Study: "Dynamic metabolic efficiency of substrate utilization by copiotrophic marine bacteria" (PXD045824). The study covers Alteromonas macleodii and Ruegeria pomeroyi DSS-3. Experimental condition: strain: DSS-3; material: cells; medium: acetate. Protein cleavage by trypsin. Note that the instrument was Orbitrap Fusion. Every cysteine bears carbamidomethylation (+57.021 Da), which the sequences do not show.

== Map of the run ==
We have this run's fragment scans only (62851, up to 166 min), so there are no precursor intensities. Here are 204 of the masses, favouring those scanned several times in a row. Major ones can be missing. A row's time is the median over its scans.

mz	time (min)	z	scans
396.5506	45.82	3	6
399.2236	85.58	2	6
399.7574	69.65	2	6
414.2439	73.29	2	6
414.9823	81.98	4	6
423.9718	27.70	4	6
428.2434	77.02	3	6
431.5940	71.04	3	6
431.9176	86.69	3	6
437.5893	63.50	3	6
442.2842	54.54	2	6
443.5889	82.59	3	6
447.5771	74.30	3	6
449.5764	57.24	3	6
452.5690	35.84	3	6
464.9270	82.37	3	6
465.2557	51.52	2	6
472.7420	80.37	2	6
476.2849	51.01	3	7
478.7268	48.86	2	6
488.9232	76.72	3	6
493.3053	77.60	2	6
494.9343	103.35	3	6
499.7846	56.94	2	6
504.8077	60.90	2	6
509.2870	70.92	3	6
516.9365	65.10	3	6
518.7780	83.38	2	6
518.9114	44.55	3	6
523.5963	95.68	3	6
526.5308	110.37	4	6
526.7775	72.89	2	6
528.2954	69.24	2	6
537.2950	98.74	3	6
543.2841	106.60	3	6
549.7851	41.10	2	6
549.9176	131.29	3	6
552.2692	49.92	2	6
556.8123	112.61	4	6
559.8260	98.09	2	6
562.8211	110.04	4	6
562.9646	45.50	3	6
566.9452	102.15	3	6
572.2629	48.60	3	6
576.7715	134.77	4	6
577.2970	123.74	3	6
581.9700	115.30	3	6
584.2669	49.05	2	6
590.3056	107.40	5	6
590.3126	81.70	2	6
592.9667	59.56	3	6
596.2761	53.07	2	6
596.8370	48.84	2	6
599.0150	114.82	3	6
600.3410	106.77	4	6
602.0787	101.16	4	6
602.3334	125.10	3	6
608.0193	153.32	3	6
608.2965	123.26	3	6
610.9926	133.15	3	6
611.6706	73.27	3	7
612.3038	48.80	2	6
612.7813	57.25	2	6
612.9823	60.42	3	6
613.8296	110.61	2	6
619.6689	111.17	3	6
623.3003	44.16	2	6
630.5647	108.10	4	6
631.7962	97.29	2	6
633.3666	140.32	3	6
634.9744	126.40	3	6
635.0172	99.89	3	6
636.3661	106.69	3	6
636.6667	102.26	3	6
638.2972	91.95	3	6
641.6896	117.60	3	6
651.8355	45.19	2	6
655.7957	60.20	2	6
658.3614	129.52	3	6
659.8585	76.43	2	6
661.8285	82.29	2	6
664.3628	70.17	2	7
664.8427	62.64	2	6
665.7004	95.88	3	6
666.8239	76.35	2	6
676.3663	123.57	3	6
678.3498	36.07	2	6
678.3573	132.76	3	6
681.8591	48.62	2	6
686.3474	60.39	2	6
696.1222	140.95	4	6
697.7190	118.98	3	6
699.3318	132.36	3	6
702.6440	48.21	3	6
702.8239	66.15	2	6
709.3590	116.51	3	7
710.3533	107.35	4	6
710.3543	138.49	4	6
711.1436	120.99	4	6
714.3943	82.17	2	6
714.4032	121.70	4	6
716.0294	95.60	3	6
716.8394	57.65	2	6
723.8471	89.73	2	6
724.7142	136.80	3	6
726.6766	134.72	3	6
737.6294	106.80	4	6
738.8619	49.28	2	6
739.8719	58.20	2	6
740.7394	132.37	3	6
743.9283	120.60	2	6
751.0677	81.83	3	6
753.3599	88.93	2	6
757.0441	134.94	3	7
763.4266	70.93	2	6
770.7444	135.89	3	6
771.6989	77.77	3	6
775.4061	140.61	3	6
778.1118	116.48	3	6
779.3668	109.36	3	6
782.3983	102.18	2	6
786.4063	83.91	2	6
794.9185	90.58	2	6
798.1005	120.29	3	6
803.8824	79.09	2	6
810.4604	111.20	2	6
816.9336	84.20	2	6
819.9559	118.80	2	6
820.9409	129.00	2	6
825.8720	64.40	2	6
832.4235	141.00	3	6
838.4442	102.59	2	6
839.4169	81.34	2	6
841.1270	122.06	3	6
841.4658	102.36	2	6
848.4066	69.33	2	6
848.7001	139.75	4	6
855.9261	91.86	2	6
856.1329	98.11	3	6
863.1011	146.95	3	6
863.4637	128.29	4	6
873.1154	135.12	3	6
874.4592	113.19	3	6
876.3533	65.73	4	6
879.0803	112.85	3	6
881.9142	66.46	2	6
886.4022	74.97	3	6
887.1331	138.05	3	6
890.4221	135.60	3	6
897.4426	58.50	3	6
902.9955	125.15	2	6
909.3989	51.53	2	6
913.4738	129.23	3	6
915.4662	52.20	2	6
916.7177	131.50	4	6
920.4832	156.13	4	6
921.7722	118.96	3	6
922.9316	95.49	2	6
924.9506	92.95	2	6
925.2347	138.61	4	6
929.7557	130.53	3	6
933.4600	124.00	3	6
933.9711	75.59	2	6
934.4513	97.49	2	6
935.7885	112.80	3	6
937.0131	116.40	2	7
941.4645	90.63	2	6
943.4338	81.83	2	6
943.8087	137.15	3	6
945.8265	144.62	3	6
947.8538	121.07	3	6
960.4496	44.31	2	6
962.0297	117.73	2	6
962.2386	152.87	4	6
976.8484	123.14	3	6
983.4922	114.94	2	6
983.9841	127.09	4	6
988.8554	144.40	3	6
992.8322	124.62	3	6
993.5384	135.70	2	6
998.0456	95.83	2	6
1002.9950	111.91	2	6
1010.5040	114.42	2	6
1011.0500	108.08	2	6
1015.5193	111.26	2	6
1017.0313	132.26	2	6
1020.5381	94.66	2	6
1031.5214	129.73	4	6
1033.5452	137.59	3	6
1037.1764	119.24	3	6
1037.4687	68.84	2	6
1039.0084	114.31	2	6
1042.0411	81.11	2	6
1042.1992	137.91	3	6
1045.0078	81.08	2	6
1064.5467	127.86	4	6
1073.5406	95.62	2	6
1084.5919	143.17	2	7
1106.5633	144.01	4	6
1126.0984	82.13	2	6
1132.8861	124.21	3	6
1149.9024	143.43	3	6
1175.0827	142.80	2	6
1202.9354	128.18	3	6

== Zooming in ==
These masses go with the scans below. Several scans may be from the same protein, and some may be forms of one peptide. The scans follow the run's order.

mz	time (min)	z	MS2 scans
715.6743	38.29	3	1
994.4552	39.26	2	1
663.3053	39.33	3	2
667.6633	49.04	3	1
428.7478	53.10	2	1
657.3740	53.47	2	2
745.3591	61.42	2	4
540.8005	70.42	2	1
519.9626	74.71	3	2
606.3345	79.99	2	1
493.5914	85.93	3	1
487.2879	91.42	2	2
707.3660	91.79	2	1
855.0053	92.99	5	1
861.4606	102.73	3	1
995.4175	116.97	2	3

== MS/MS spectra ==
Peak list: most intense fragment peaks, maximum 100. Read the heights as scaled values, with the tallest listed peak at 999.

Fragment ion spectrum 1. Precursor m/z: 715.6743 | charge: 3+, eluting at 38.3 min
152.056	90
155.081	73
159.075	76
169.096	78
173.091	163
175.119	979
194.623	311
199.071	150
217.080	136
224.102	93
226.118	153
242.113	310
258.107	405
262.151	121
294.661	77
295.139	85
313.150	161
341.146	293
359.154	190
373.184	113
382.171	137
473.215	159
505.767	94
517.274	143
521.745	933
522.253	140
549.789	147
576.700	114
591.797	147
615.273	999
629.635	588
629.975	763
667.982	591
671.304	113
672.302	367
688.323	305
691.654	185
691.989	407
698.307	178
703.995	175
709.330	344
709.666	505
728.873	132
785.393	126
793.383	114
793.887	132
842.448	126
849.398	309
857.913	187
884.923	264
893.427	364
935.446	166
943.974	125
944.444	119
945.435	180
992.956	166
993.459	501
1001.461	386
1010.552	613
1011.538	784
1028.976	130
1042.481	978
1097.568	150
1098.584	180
Peaks accounted for:
  175.119 y1
  194.623 y3++
  258.107 b3
  294.661 y5++
  341.146 b4-H2O
  359.154 b4
  591.797 y10-NH3++
  615.273 b11++
  629.635 y16+++
  629.975 y16+++ M+1
  667.982 y17+++
  691.654 y18+++
  691.989 y18+++ M+1
  709.330 precursor-H2O+++
  709.666 precursor-NH3+++
  728.873 y12++
  793.383 y13++
  793.887 y13++ M+1
  849.398 y14-NH3++
  857.913 y14++
  884.923 y15-NH3++
  893.427 y15++
  935.446 y16-NH3++
  943.974 y16++
  992.956 y17-NH3++
  993.459 y17-NH3++ M+1
  1001.461 y17++
Top hit: AADTAEEQERQQAQAEGRR via the M+1 peak
Chance of being right: 99%
Not ruled out: nothing close
Source protein: DNA ligase (ligA, Q5LST6)

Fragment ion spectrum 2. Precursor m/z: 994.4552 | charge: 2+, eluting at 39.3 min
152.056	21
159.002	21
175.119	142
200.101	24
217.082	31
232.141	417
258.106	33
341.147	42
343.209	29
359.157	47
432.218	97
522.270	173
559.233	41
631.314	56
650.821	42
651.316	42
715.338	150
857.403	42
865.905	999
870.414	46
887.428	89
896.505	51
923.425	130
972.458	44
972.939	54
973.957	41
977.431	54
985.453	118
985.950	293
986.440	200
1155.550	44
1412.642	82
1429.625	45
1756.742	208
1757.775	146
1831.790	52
Peaks accounted for:
  175.119 y1
  200.101 internal QA
  217.082 internal DT
  232.141 y2
  258.106 b3
  341.147 b4-H2O
  359.157 b4
  432.218 y4
  522.270 y9++
  559.233 b6
  631.314 y6
  650.821 y11++
  715.338 y12++
  857.403 y15-NH3++
  865.905 y15++
  870.414 y8-NH3
  887.428 y8
  923.425 y16++
  985.453 precursor-H2O++
  985.950 precursor-NH3++
  1155.550 y10-NH3
  1412.642 y12-NH3
  1756.742 b16
Top hit: AADTAEEQERQQAQAEGR
Chance of being right: 99%
Not ruled out: nothing close
Source protein: DNA ligase (ligA, Q5LST6)

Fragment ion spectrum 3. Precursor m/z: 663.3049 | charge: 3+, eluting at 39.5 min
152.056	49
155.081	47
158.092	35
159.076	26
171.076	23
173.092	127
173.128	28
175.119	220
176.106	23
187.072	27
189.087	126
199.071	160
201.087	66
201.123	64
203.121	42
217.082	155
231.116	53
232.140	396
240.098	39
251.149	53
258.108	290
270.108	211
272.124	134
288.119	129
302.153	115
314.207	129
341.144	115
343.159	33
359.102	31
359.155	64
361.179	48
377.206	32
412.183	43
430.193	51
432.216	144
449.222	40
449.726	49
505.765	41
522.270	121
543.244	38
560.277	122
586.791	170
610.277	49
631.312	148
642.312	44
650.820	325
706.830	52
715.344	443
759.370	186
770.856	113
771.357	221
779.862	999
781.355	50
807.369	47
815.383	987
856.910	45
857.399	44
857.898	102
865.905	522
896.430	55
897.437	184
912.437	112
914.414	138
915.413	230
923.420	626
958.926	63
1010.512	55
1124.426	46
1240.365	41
Same neutral mass as scan 2, in a different charge state and at about the same time. The peaks in common include that scan's y2, y4, y6, y9++, y11++, y12++, y15++ and y16++.
Peaks accounted for:
  155.081 internal TA-H2O
  158.092 y1-NH3
  159.076 internal AD-CO
  173.092 internal TA
  175.119 y1
  187.072 internal AD
  189.087 internal DT-CO
  199.071 internal DT-H2O
  201.087 internal AE
  217.082 internal DT
  232.140 y2
  240.098 b3-H2O
  258.108 b3
  270.108 internal ADT-H2O
  288.119 internal ADT
  341.144 b4-H2O
  359.155 b4
  361.179 y3
  412.183 b5-H2O
  430.193 b5
  432.216 y4
  522.270 y9++
  560.277 y5
  586.791 y10++
  631.312 y6
  642.312 y11-NH3++
  650.820 y11++
  706.830 y12-NH3++
  715.344 y12++
  759.370 y7
  770.856 y13-H2O++
  771.357 y13-NH3++
  779.862 y13++
  815.383 y14++
  857.399 y15-NH3++
  865.905 y15++
  914.414 y16-H2O++
  923.420 y16++
  958.926 y17++
Top hit: AADTAEEQERQQAQAEGR
Chance of being right: 99%
Not ruled out: nothing close
Source protein: DNA ligase (ligA, Q5LST6)

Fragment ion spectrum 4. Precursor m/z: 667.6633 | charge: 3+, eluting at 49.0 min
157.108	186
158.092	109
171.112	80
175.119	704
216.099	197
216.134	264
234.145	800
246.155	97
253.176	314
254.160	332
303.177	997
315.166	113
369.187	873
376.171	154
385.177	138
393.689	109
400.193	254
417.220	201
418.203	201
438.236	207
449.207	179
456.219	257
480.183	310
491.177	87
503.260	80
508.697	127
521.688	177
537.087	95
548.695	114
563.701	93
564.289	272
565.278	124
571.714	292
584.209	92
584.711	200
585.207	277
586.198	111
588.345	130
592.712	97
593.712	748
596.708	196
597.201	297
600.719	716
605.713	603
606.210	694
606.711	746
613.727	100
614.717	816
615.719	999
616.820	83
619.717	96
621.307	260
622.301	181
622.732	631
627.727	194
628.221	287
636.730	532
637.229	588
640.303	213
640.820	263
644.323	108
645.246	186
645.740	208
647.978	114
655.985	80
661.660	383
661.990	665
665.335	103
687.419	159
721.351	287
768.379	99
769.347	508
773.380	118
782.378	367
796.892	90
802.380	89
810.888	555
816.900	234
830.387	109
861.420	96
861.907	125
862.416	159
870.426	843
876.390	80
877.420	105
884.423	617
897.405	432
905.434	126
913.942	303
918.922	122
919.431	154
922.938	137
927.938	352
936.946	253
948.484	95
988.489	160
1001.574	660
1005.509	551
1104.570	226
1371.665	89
Peaks accounted for:
  216.134 y2-H2O
  234.145 y2
  254.160 b2
  369.187 b3
  376.171 b7-H2O++
  385.177 b7++
  438.236 y4
  449.207 b8++
  456.219 b4
  503.260 y10++
  616.820 y12++
  640.303 b6
  640.820 b12++
  661.660 precursor-H2O+++
  661.990 precursor-NH3+++
  721.351 y7
  769.347 b7
  773.380 y15++
  782.378 b15++
  802.380 b16-NH3++
  810.888 b16++
  816.900 y16++
  884.423 b17++
  897.405 b8
  913.942 y18-H2O++
  919.431 b18-NH3++
  922.938 y18++
  927.938 b18++
  948.484 y9
  988.489 y10-NH3
  1005.509 y10
  1104.570 y11
Top hit: RPDSPSEQVGARPGEGFSK
Chance of being right: 99%
Not ruled out: nothing close
Source protein: DNA ligase (ligA, Q5LST6)

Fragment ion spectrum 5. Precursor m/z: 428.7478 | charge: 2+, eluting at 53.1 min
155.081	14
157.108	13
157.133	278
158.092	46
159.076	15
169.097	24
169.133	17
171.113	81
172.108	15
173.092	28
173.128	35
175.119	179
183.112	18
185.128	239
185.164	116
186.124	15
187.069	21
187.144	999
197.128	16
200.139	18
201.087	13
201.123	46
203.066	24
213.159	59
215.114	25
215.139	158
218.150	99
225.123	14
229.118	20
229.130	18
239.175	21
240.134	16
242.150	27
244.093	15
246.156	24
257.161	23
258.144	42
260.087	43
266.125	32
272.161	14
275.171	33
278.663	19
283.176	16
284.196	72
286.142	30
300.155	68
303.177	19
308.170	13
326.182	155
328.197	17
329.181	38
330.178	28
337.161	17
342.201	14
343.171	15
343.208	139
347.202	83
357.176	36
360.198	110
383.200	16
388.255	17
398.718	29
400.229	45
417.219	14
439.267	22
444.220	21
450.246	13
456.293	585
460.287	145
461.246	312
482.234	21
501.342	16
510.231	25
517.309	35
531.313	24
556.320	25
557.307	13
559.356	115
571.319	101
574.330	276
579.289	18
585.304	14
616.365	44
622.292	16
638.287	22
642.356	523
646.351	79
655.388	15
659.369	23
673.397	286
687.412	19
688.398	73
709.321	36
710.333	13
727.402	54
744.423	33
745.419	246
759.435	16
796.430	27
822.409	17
Peaks accounted for:
  157.108 y1-H2O
  157.133 internal IA-CO
  158.092 y1-NH3
  159.076 internal AD-CO
  169.097 internal PA
  175.119 y1
  185.128 internal IA
  187.069 internal AD
  187.144 a2
  197.128 b2-H2O
  201.123 internal DI-CO
  215.139 b2
  229.118 internal DI
  229.130 y2-NH3
  246.156 y2
  300.155 internal IAD
  326.182 y3-NH3
  343.208 y3
  439.267 y4-NH3
  456.293 y4
  571.319 y5
  642.356 y6
Top hit: TIADIPAR
Chance of being right: 99%
Not ruled out: nothing close
Source protein: DNA ligase (ligA, Q5LST6)
Likely co-fragmented peptide: IQDLIQK [z=2] - b2 242.150, y2 275.171, b3 357.176, y3 388.255, y4 501.342, y5 616.365, y6 744.423

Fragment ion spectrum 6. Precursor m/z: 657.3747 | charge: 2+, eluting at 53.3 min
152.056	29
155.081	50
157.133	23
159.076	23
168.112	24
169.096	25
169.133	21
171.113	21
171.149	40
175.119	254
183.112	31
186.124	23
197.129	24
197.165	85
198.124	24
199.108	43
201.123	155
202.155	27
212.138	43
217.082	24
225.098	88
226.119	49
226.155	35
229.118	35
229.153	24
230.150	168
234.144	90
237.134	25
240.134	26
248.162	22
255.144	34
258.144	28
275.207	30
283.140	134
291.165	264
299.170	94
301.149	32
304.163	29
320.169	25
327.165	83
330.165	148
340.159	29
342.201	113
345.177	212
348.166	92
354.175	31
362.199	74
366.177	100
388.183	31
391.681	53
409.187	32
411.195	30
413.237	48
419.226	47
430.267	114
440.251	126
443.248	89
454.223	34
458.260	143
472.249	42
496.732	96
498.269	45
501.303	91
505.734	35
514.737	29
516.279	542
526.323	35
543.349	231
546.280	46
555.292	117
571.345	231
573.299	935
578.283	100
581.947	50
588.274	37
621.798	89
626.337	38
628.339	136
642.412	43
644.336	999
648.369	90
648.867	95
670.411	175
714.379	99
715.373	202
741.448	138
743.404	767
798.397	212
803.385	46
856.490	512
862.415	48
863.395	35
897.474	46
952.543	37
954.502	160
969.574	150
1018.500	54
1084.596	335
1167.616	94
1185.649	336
Peaks accounted for:
  155.081 internal GP
  171.113 internal VA
  201.123 internal DL-CO
  202.155 a2
  212.138 b2-H2O
  217.082 internal TD
  226.119 internal AGP
  229.118 internal DL
  230.150 b2
  234.144 y2
  283.140 internal AGPG
  291.165 y3
  327.165 b3-H2O
  330.165 internal TDL
  342.201 internal DLL
  345.177 b3
  362.199 y4
  419.226 y5
  430.267 a4
  440.251 b4-H2O
  443.248 internal TDLL
  458.260 b4
  498.269 y6-H2O
  516.279 y6
  543.349 a5
  555.292 y7-H2O
  571.345 b5
  573.299 y7
  644.336 y8
  648.369 precursor-H2O++
  648.867 precursor-NH3++
  670.411 b6
  741.448 b7
  743.404 y9
  856.490 y10
  952.543 b10
  969.574 y11
  1084.596 y12
  1185.649 y13
Top hit: KTDLLVAGPGAGSK
Chance of being right: 99%
Not ruled out: nothing close
Source protein: DNA ligase (ligA, Q5LST6)

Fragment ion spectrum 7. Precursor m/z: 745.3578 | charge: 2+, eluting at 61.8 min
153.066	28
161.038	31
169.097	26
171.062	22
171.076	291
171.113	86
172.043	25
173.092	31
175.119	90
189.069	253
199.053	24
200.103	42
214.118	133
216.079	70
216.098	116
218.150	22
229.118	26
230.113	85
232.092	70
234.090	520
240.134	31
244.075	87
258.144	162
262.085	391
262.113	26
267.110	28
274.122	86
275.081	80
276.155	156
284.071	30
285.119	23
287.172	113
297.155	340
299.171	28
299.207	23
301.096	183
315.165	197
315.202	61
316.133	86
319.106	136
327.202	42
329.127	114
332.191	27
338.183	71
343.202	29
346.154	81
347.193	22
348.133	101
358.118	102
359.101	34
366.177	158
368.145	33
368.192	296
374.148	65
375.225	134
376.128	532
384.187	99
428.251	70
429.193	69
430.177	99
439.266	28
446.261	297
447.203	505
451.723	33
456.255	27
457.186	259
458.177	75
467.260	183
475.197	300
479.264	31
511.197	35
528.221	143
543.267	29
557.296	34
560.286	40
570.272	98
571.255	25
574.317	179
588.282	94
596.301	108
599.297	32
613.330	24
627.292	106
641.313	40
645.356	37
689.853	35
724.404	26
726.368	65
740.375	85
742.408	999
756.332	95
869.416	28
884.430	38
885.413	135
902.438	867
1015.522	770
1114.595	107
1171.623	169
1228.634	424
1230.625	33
Peaks accounted for:
  169.097 internal PA
  171.113 internal AV
  200.103 internal AQ
  214.118 internal GGV
  216.098 internal TGG
  229.118 internal VE
  234.090 a2
  244.075 b2-H2O
  258.144 y2-H2O
  262.085 b2
  274.122 internal IC
  276.155 y2
  297.155 internal PAQ
  299.171 internal QAV
  301.096 b3-H2O
  315.165 internal TGGV
  319.106 b3
  327.202 internal GGVI
  329.127 internal CPA
  348.133 a4
  358.118 b4-H2O
  368.192 internal PAQA
  375.225 y3
  376.128 b4
  428.251 y4-H2O
  446.261 y4
  447.203 a5
  451.723 y8++
  457.186 b5-H2O
  467.260 internal PAQAV
  475.197 b5
  557.296 y5-NH3
  560.286 a6
  570.272 b6-H2O
  574.317 y5
  588.282 b6
  596.301 internal PAQAVE
  645.356 y6
  724.404 y7-H2O
  742.408 y7
  884.430 y8-H2O
  885.413 y8-NH3
  902.438 y8
  1015.522 y9
  1114.595 y10
  1171.623 y11
  1228.634 y12
Top hit: CTGGVICPAQAVEK
Chance of being right: 99%
Not ruled out: nothing close
Source protein: DNA ligase (ligA, Q5LST6)

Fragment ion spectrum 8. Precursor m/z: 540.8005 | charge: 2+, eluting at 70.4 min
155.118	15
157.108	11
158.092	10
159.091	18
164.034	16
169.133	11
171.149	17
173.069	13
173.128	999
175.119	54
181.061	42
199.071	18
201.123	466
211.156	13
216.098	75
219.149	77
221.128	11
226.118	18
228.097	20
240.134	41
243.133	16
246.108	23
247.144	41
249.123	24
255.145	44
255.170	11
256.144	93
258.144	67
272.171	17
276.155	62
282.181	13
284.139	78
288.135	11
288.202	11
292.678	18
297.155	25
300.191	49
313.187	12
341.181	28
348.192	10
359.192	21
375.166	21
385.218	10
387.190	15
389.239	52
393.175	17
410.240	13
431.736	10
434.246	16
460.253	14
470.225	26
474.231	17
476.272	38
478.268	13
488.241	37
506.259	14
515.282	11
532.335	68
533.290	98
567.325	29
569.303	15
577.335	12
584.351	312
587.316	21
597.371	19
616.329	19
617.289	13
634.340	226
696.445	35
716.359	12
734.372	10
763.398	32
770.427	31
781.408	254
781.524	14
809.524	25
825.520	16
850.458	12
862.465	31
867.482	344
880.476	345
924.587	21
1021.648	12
Peaks accounted for:
  173.128 a2
  201.123 b2
  219.149 internal VF-CO
  221.128 internal FT-CO
  228.097 internal TGS-H2O
  243.133 internal LE
  246.108 internal TGS
  247.144 internal VF
  249.123 internal FT
  258.144 y2-H2O
  276.155 y2
  282.181 b3-H2O
  300.191 b3
  348.192 internal VFT
  359.192 internal TGSL
  389.239 y3
  393.175 internal FTGS
  431.736 y8-H2O++
  476.272 y4
  515.282 y5-H2O
  533.290 y5
  587.316 b6-H2O
  616.329 y6-H2O
  634.340 y6
  763.398 y7-H2O
  781.408 y7
  862.465 y8-H2O
  880.476 y8
Top hit: TVVFTGSLEK
Chance of being right: 99%
Not ruled out: nothing close
Source protein: DNA ligase (ligA, Q5LST6)

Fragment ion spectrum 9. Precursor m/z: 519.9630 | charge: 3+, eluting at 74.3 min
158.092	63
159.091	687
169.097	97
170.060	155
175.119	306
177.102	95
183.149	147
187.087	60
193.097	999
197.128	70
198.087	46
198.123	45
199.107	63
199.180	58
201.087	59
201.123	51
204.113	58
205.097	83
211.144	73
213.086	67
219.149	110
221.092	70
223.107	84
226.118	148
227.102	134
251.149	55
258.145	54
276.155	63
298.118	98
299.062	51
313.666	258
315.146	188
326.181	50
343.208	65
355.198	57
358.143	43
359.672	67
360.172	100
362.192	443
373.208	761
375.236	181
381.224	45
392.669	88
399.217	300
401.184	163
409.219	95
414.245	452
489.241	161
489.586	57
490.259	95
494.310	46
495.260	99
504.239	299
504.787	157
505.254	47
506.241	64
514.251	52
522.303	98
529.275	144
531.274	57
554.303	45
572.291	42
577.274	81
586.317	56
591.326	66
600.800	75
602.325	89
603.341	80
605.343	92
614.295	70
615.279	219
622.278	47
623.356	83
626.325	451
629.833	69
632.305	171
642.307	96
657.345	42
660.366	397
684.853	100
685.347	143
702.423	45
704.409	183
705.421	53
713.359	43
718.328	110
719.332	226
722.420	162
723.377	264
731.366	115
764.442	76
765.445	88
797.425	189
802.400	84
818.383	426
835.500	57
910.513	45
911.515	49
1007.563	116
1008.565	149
Peaks accounted for:
  158.092 y1-NH3
  175.119 y1
  201.123 b2
  313.666 y6++
  326.181 y3-NH3
  343.208 y3
  362.192 y7++
  381.224 a4
  409.219 b4
  414.245 y4
  494.310 a5
  522.303 b5
  529.275 y5
  605.343 b6-H2O
  623.356 b6
  626.325 y6
  704.409 b7-H2O
  722.420 b7
  723.377 y7
  835.500 b8
Top hit: LSAHLTVIPPDAPAR
Chance of being right: 99%
Not ruled out: nothing close
Source protein: DNA ligase (ligA, Q5LST6)
Likely co-fragmented peptide: APQSYPIHGIDISR [z=3] - b2 169.097, y3 375.236, y4 490.259, y5 603.341, y6 660.366, y7 797.425, y8 910.513, y9 1007.563

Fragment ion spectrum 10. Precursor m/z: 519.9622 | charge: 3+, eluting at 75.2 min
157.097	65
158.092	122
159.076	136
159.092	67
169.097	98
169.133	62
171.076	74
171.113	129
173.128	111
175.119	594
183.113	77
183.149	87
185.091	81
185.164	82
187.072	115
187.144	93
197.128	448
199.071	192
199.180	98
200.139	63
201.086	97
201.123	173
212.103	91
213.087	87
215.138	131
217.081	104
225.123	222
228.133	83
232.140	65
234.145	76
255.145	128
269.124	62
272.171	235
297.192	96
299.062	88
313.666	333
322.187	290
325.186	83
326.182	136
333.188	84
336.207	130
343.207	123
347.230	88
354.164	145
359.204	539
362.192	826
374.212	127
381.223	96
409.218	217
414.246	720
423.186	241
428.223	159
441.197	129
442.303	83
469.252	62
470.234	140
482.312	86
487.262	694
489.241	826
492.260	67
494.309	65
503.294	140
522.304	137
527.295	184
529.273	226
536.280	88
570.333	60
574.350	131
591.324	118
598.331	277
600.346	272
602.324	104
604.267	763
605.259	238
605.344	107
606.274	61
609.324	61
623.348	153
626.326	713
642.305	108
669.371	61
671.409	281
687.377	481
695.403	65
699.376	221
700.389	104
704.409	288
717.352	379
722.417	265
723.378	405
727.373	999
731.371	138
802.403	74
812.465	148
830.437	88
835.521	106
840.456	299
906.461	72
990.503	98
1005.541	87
Same precursor as scan 9. The peaks in common include scan 9's y1, y3, y4, y5, y6, y6++, y7 and y7++.
Peaks accounted for:
  158.092 y1-NH3
  173.128 a2
  175.119 y1
  183.113 b2-H2O
  201.123 b2
  313.666 y6++
  322.187 internal AHL
  326.182 y3-NH3
  343.207 y3
  362.192 y7++
  381.223 a4
  409.218 b4
  414.246 y4
  494.309 a5
  522.304 b5
  529.273 y5
  605.344 b6-H2O
  623.348 b6
  626.326 y6
  704.409 b7-H2O
  722.417 b7
  723.378 y7
Top hit: LSAHLTVIPPDAPAR
Chance of being right: 98%
Not ruled out: nothing close
Source protein: DNA ligase (ligA, Q5LST6)
Likely co-fragmented peptide: ARAEVAELLDGQER [z=3] - b4 428.223, y4 489.241, b5 527.295, b6 598.331, y5 604.267, y6 717.352, b7 727.373, y7 830.437, b8 840.456

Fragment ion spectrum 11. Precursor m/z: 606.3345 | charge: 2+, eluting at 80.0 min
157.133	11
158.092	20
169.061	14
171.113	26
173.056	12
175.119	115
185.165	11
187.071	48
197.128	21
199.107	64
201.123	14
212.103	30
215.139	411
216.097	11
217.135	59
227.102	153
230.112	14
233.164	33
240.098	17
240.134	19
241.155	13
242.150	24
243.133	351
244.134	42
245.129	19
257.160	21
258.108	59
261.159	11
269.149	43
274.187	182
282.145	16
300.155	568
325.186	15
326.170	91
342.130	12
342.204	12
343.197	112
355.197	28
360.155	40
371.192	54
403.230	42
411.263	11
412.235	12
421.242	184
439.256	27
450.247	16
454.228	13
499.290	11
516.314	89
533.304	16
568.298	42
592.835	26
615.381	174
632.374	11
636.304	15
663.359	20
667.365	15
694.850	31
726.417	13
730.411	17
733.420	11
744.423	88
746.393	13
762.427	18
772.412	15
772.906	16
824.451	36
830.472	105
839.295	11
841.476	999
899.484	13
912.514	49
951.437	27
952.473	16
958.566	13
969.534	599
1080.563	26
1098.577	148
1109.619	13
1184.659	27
Peaks accounted for:
  158.092 y1-NH3
  169.061 internal EG-H2O
  175.119 y1
  187.071 internal EG
  199.107 internal PE-CO
  215.139 a2
  227.102 internal PE
  240.098 internal EGA-H2O
  243.133 b2
  257.160 y2-NH3
  258.108 internal EGA
  274.187 y2
  282.145 b3-H2O
  300.155 b3
  326.170 internal PEV
  342.204 internal EVL
  343.197 a4
  371.192 b4
  403.230 y3
  412.235 y7-H2O++
  421.242 y7++
  439.256 internal PEVL
  499.290 y4-NH3
  516.314 y4
  568.298 internal PEVLE
  615.381 y5
  667.365 internal PEVLEV
  726.417 y6-H2O
  744.423 y6
  824.451 y7-NH3
  841.476 y7
  912.514 y8
  969.534 y9
  1080.563 y10-H2O
  1098.577 y10
Top hit: IEGAPEVLEVR
Chance of being right: 99%
Not ruled out: nothing close
Source protein: DNA ligase (ligA, Q5LST6)

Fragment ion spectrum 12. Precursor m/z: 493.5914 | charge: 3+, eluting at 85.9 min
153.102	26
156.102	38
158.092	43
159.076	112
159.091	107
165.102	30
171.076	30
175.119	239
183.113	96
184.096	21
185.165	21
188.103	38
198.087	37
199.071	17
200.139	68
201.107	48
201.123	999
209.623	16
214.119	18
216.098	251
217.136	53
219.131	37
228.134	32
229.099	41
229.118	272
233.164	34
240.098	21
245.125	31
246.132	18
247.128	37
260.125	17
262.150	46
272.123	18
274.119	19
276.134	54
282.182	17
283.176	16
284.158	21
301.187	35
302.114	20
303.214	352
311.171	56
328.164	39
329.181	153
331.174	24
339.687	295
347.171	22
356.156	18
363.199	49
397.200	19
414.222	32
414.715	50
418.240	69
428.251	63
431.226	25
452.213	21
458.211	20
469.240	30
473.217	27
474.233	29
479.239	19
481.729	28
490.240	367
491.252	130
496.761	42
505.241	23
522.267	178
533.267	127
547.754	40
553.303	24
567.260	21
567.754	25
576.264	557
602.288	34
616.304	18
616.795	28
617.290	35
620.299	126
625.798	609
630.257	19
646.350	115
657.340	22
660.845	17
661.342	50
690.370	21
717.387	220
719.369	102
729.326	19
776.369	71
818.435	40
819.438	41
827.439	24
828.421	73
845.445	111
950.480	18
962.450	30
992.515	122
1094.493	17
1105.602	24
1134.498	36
Peaks accounted for:
  158.092 y1-NH3
  159.076 b2
  175.119 y1
  209.623 y3++
  260.125 b3
  303.214 y2
  311.171 internal TNL-H2O
  329.181 internal TNL
  347.171 internal FQA
  356.156 b4-H2O
  414.222 y7-H2O++
  414.715 y7-NH3++
  418.240 y3
  469.240 b5-H2O
  496.761 y8++
  533.267 y4
  553.303 y9++
  616.304 b6-H2O
  617.290 b6-NH3
  646.350 y5
  660.845 y11++
  717.387 y6
  827.439 y7-H2O
  828.421 y7-NH3
  845.445 y7
  992.515 y8
  1105.602 y9
Top hit: SATNLFQAIDDKR
Chance of being right: 99%
Not ruled out: nothing close
Source protein: DNA ligase (ligA, Q5LST6)

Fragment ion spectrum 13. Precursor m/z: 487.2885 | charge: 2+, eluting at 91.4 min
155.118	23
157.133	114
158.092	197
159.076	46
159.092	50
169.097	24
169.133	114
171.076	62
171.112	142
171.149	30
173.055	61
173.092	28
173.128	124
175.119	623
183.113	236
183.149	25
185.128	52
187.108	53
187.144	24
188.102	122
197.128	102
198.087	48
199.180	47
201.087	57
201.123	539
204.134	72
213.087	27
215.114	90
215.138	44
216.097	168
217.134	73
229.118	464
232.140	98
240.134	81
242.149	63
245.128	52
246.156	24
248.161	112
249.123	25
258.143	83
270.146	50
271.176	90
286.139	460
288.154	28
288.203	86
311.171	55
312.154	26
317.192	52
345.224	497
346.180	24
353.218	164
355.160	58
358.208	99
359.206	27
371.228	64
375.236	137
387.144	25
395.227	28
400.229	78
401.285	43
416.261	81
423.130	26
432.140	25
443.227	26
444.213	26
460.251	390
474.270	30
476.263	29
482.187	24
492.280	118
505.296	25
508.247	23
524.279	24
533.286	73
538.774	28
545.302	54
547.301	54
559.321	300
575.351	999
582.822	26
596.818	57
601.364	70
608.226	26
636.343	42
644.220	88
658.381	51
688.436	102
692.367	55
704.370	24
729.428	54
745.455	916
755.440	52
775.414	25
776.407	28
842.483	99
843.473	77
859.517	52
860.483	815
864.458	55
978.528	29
Peaks accounted for:
  158.092 y1-NH3
  171.112 internal GL
  173.055 internal DG
  175.119 y1
  201.123 a2
  229.118 b2
  258.143 a3
  270.146 internal SLS-H2O
  271.176 y2-NH3
  286.139 b3
  288.154 internal SLS
  288.203 y2
  358.208 y3-NH3
  371.228 internal GLSL
  375.236 y3
  575.351 y5
  688.436 y6
  745.455 y7
  860.483 y8
Top hit: IDGLSLSLR
Chance of being right: 99%
Not ruled out: nothing close
Source protein: DNA ligase (ligA, Q5LST6)

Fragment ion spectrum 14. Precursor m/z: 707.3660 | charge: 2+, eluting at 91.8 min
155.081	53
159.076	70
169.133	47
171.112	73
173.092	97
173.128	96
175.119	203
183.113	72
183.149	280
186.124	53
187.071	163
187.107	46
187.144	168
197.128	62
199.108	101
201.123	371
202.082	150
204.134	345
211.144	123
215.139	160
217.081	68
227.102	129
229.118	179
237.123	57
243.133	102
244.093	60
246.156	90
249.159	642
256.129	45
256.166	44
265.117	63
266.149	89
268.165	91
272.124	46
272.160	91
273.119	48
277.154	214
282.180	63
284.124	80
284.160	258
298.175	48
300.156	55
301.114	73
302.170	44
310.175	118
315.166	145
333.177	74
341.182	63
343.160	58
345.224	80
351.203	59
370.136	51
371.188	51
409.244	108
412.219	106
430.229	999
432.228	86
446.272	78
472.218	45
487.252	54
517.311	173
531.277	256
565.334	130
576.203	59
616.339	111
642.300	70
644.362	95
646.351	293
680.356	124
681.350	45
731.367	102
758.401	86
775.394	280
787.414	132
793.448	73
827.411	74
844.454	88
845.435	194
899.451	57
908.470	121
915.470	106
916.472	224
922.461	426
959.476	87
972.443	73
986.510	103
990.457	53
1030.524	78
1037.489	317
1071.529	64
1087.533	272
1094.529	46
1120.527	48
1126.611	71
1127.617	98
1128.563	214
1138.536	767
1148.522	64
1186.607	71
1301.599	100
Peaks accounted for:
  155.081 b2-H2O
  173.092 b2
  268.165 b3-H2O
  310.175 y2
  409.244 y3
  565.334 y5
  680.356 y6
  793.448 y7
  908.470 y8
  1071.529 y9
  1128.563 y10
Top hit: ATLGYDIDGVVYK
Chance of being right: 90%
Not ruled out: nothing close
Source protein: DNA ligase (ligA, Q5LST6)
Likely co-fragmented peptide: ISTLGMGENSPIASNLTPEGK [z=3] - b2 201.123, y2 204.134, b3 302.170, y3 333.177, y4 430.229, y5 531.277, y6 644.362, y7 758.401, y8 845.435, y9 916.472, b10 990.457, y11 1126.611

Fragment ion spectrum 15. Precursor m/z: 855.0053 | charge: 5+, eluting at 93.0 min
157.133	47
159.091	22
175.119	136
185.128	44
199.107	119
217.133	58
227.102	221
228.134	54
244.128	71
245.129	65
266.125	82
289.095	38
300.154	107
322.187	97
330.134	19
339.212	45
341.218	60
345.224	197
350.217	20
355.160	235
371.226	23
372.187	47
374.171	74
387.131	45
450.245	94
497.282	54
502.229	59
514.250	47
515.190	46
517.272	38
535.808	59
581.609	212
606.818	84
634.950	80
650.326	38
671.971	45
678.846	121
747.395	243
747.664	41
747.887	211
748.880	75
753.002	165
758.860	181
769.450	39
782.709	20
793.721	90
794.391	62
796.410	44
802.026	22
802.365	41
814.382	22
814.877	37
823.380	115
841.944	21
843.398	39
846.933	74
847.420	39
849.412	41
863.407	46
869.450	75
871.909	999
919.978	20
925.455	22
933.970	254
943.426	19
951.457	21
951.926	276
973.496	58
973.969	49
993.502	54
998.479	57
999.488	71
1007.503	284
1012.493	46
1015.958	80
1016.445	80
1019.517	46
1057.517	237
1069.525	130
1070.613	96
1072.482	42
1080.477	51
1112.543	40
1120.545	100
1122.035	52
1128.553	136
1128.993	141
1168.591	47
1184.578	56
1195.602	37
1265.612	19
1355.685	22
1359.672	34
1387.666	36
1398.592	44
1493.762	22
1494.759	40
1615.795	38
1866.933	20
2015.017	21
Peaks accounted for:
  157.133 a2
  175.119 y1
  185.128 b2
  199.107 internal PE-CO
  217.133 internal PF-CO
  227.102 internal PE
  228.134 internal LN
  245.129 internal PF
  289.095 internal QC
  300.154 b3
  345.224 y3
  355.160 internal PEQ
  374.171 internal PFE
  387.131 internal CPE
  502.229 internal FPEQ
  514.250 b5
  515.190 internal PEQC
  517.272 y5
  581.609 y16+++
  606.818 y11++
  634.950 y17+++
  678.846 y13++
  747.395 b14++
  753.002 y20+++
  758.860 y14++
  802.026 y21+++
  802.365 y21+++ M+1
  814.382 y15-H2O++
  814.877 y15-NH3++
  823.380 y15++
  843.398 b22+++
  869.450 b16++
  871.909 y16++
  925.455 b17-NH3++
  933.970 b17++
  951.926 y17++
  1007.503 b18++
  1015.958 y18++
  1080.477 y19++
  1120.545 b20++
  1128.993 y20++
  1184.578 b21++
  1195.602 y11-NH3
  1493.762 b14
  1494.759 b14 M+1
  1866.933 b17
Top hit: IADVDLNKRPEGANPFEFPEQCPECGSPAIREEGDAVR via the M+1 peak
Chance of being right: 99%
Not ruled out: nothing close
Source protein: DNA ligase (ligA, Q5LST6)

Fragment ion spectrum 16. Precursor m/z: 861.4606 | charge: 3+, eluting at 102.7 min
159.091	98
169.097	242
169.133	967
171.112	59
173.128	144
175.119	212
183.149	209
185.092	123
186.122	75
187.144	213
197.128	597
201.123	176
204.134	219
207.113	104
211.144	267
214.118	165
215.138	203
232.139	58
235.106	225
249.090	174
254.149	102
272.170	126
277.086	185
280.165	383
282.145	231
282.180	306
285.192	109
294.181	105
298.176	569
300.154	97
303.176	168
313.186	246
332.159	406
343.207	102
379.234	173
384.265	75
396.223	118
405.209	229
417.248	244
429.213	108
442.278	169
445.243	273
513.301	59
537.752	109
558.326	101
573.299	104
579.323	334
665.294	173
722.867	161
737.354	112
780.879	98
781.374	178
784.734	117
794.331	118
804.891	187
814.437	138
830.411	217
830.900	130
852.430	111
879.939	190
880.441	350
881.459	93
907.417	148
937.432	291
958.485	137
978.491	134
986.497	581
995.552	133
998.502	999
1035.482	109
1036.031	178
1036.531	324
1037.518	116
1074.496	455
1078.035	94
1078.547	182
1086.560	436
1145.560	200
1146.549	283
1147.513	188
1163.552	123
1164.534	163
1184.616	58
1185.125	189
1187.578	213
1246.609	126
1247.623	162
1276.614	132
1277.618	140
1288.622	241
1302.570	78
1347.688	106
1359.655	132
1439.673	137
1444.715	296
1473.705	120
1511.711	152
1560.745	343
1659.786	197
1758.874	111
Peaks accounted for:
  175.119 y1
  187.144 a2
  197.128 b2-H2O
  214.118 internal VGG
  215.138 b2
  232.139 y2
  280.165 internal TPV-H2O
  294.181 b3-H2O
  298.176 internal TPV
  303.176 y3
  313.186 internal VGGV
  537.752 y9++
  579.323 y5
  737.354 y13++
  780.879 y14++
  781.374 y14++ M+1
  830.411 y15++
  879.939 y16++
  880.441 y16++ M+1
  937.432 y8
  986.497 y19++
  1036.031 y20++
  1036.531 y20++ M+1
  1074.496 y9
  1078.035 y21-NH3++
  1086.560 y21++
  1184.616 y23++
  1187.578 y10
  1288.622 y11
  1359.655 y12
  1473.705 y13
  1560.745 y14
  1659.786 y15
  1758.874 y16
Top hit: LTPVTVGGVVVSNATLHNEDYIAGR
Chance of being right: 99%
Not ruled out: nothing close
Source protein: DNA ligase (ligA, Q5LST6)
Likely co-fragmented peptide: LPAYLQQLEMESNGK [z=2] - y2 204.134, b2 211.144, b3 282.180, y4 405.209, b4 445.243, b5 558.326, y6 665.294, y7 794.331, y8 907.417, y9 1035.482, y11 1276.614, y12 1439.673

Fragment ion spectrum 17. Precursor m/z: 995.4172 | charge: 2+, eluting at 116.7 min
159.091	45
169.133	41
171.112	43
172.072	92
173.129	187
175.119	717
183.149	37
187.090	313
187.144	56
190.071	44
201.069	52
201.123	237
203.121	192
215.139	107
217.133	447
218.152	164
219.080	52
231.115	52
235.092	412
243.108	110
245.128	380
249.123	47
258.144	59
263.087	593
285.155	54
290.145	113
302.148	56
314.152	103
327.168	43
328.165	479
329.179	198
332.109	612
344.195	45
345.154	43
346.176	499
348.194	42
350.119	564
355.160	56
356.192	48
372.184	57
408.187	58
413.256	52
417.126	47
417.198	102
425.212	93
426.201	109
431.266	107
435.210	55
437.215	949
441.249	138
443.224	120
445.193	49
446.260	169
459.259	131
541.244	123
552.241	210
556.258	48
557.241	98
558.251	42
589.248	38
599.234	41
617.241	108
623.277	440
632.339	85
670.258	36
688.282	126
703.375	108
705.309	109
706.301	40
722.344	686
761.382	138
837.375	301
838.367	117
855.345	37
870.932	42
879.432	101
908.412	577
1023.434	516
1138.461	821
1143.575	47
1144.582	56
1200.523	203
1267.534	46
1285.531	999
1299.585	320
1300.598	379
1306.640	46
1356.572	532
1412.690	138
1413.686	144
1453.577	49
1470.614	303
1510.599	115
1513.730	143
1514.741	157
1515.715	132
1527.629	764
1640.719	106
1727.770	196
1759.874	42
Peaks accounted for:
  171.112 internal LG
  172.072 internal GN
  173.129 internal SL-CO
  175.119 y1
  201.069 internal MS-H2O
  201.123 internal SL
  219.080 internal MS
  235.092 a2
  243.108 internal GNA
  258.144 internal SLG
  263.087 b2
  285.155 internal LGN
  290.145 y2
  332.109 b3-H2O
  350.119 b3
  356.192 internal LGNA
  417.126 internal DDAD
  437.215 y3
  445.193 b4-H2O
  552.241 y4
  617.241 b6-NH3
  623.277 y5
  688.282 b7-NH3
  705.309 b7
  722.344 y6
  837.375 y7
  908.412 y8
  1023.434 y9
  1138.461 y10
  1267.534 y11-H2O
  1285.531 y11
  1356.572 y12
  1453.577 y13-NH3
  1470.614 y13
  1510.599 y14-NH3
  1527.629 y14
  1640.719 y15
  1727.770 y16
Top hit: MMSLGNAFDDADVADFDR
Chance of being right: 99%
Not ruled out: nothing close
Source protein: DNA ligase (ligA, Q5LST6)

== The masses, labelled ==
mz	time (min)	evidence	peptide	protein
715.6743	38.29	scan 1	AADTAEEQERQQAQAEGRR via the M+1 peak	ligA
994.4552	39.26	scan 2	AADTAEEQERQQAQAEGR	ligA
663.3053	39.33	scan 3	AADTAEEQERQQAQAEGR	ligA
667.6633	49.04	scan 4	RPDSPSEQVGARPGEGFSK	ligA
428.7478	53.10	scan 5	TIADIPAR	ligA
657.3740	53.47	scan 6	KTDLLVAGPGAGSK	ligA
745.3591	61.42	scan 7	CTGGVICPAQAVEK	ligA
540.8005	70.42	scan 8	TVVFTGSLEK	ligA
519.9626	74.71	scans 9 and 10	LSAHLTVIPPDAPAR	ligA
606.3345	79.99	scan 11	IEGAPEVLEVR	ligA
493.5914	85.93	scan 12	SATNLFQAIDDKR	ligA
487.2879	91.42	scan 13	IDGLSLSLR	ligA
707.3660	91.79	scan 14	ATLGYDIDGVVYK	ligA
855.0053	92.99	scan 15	IADVDLNKRPEGANPFEFPEQCPECGSPAIREEGDAVR via the M+1 peak	ligA
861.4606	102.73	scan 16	LTPVTVGGVVVSNATLHNEDYIAGR	ligA
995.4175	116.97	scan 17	MMSLGNAFDDADVADFDR	ligA

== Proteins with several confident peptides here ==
- Scans 1, 2, 3, 4, 5, 6, 7, 8, 9, 10, 11, 12, 13, 14, 15, 16 and 17: 15 peptides of DNA ligase (ligA, Q5LST6). These scans cover residues 56-74, 81-98, 120-128, 155-173, 279-291, 344-368, 399-436, 438-451, 510-522, 572-590, 647-661, 669-678 and 702-715 of its 739 residues.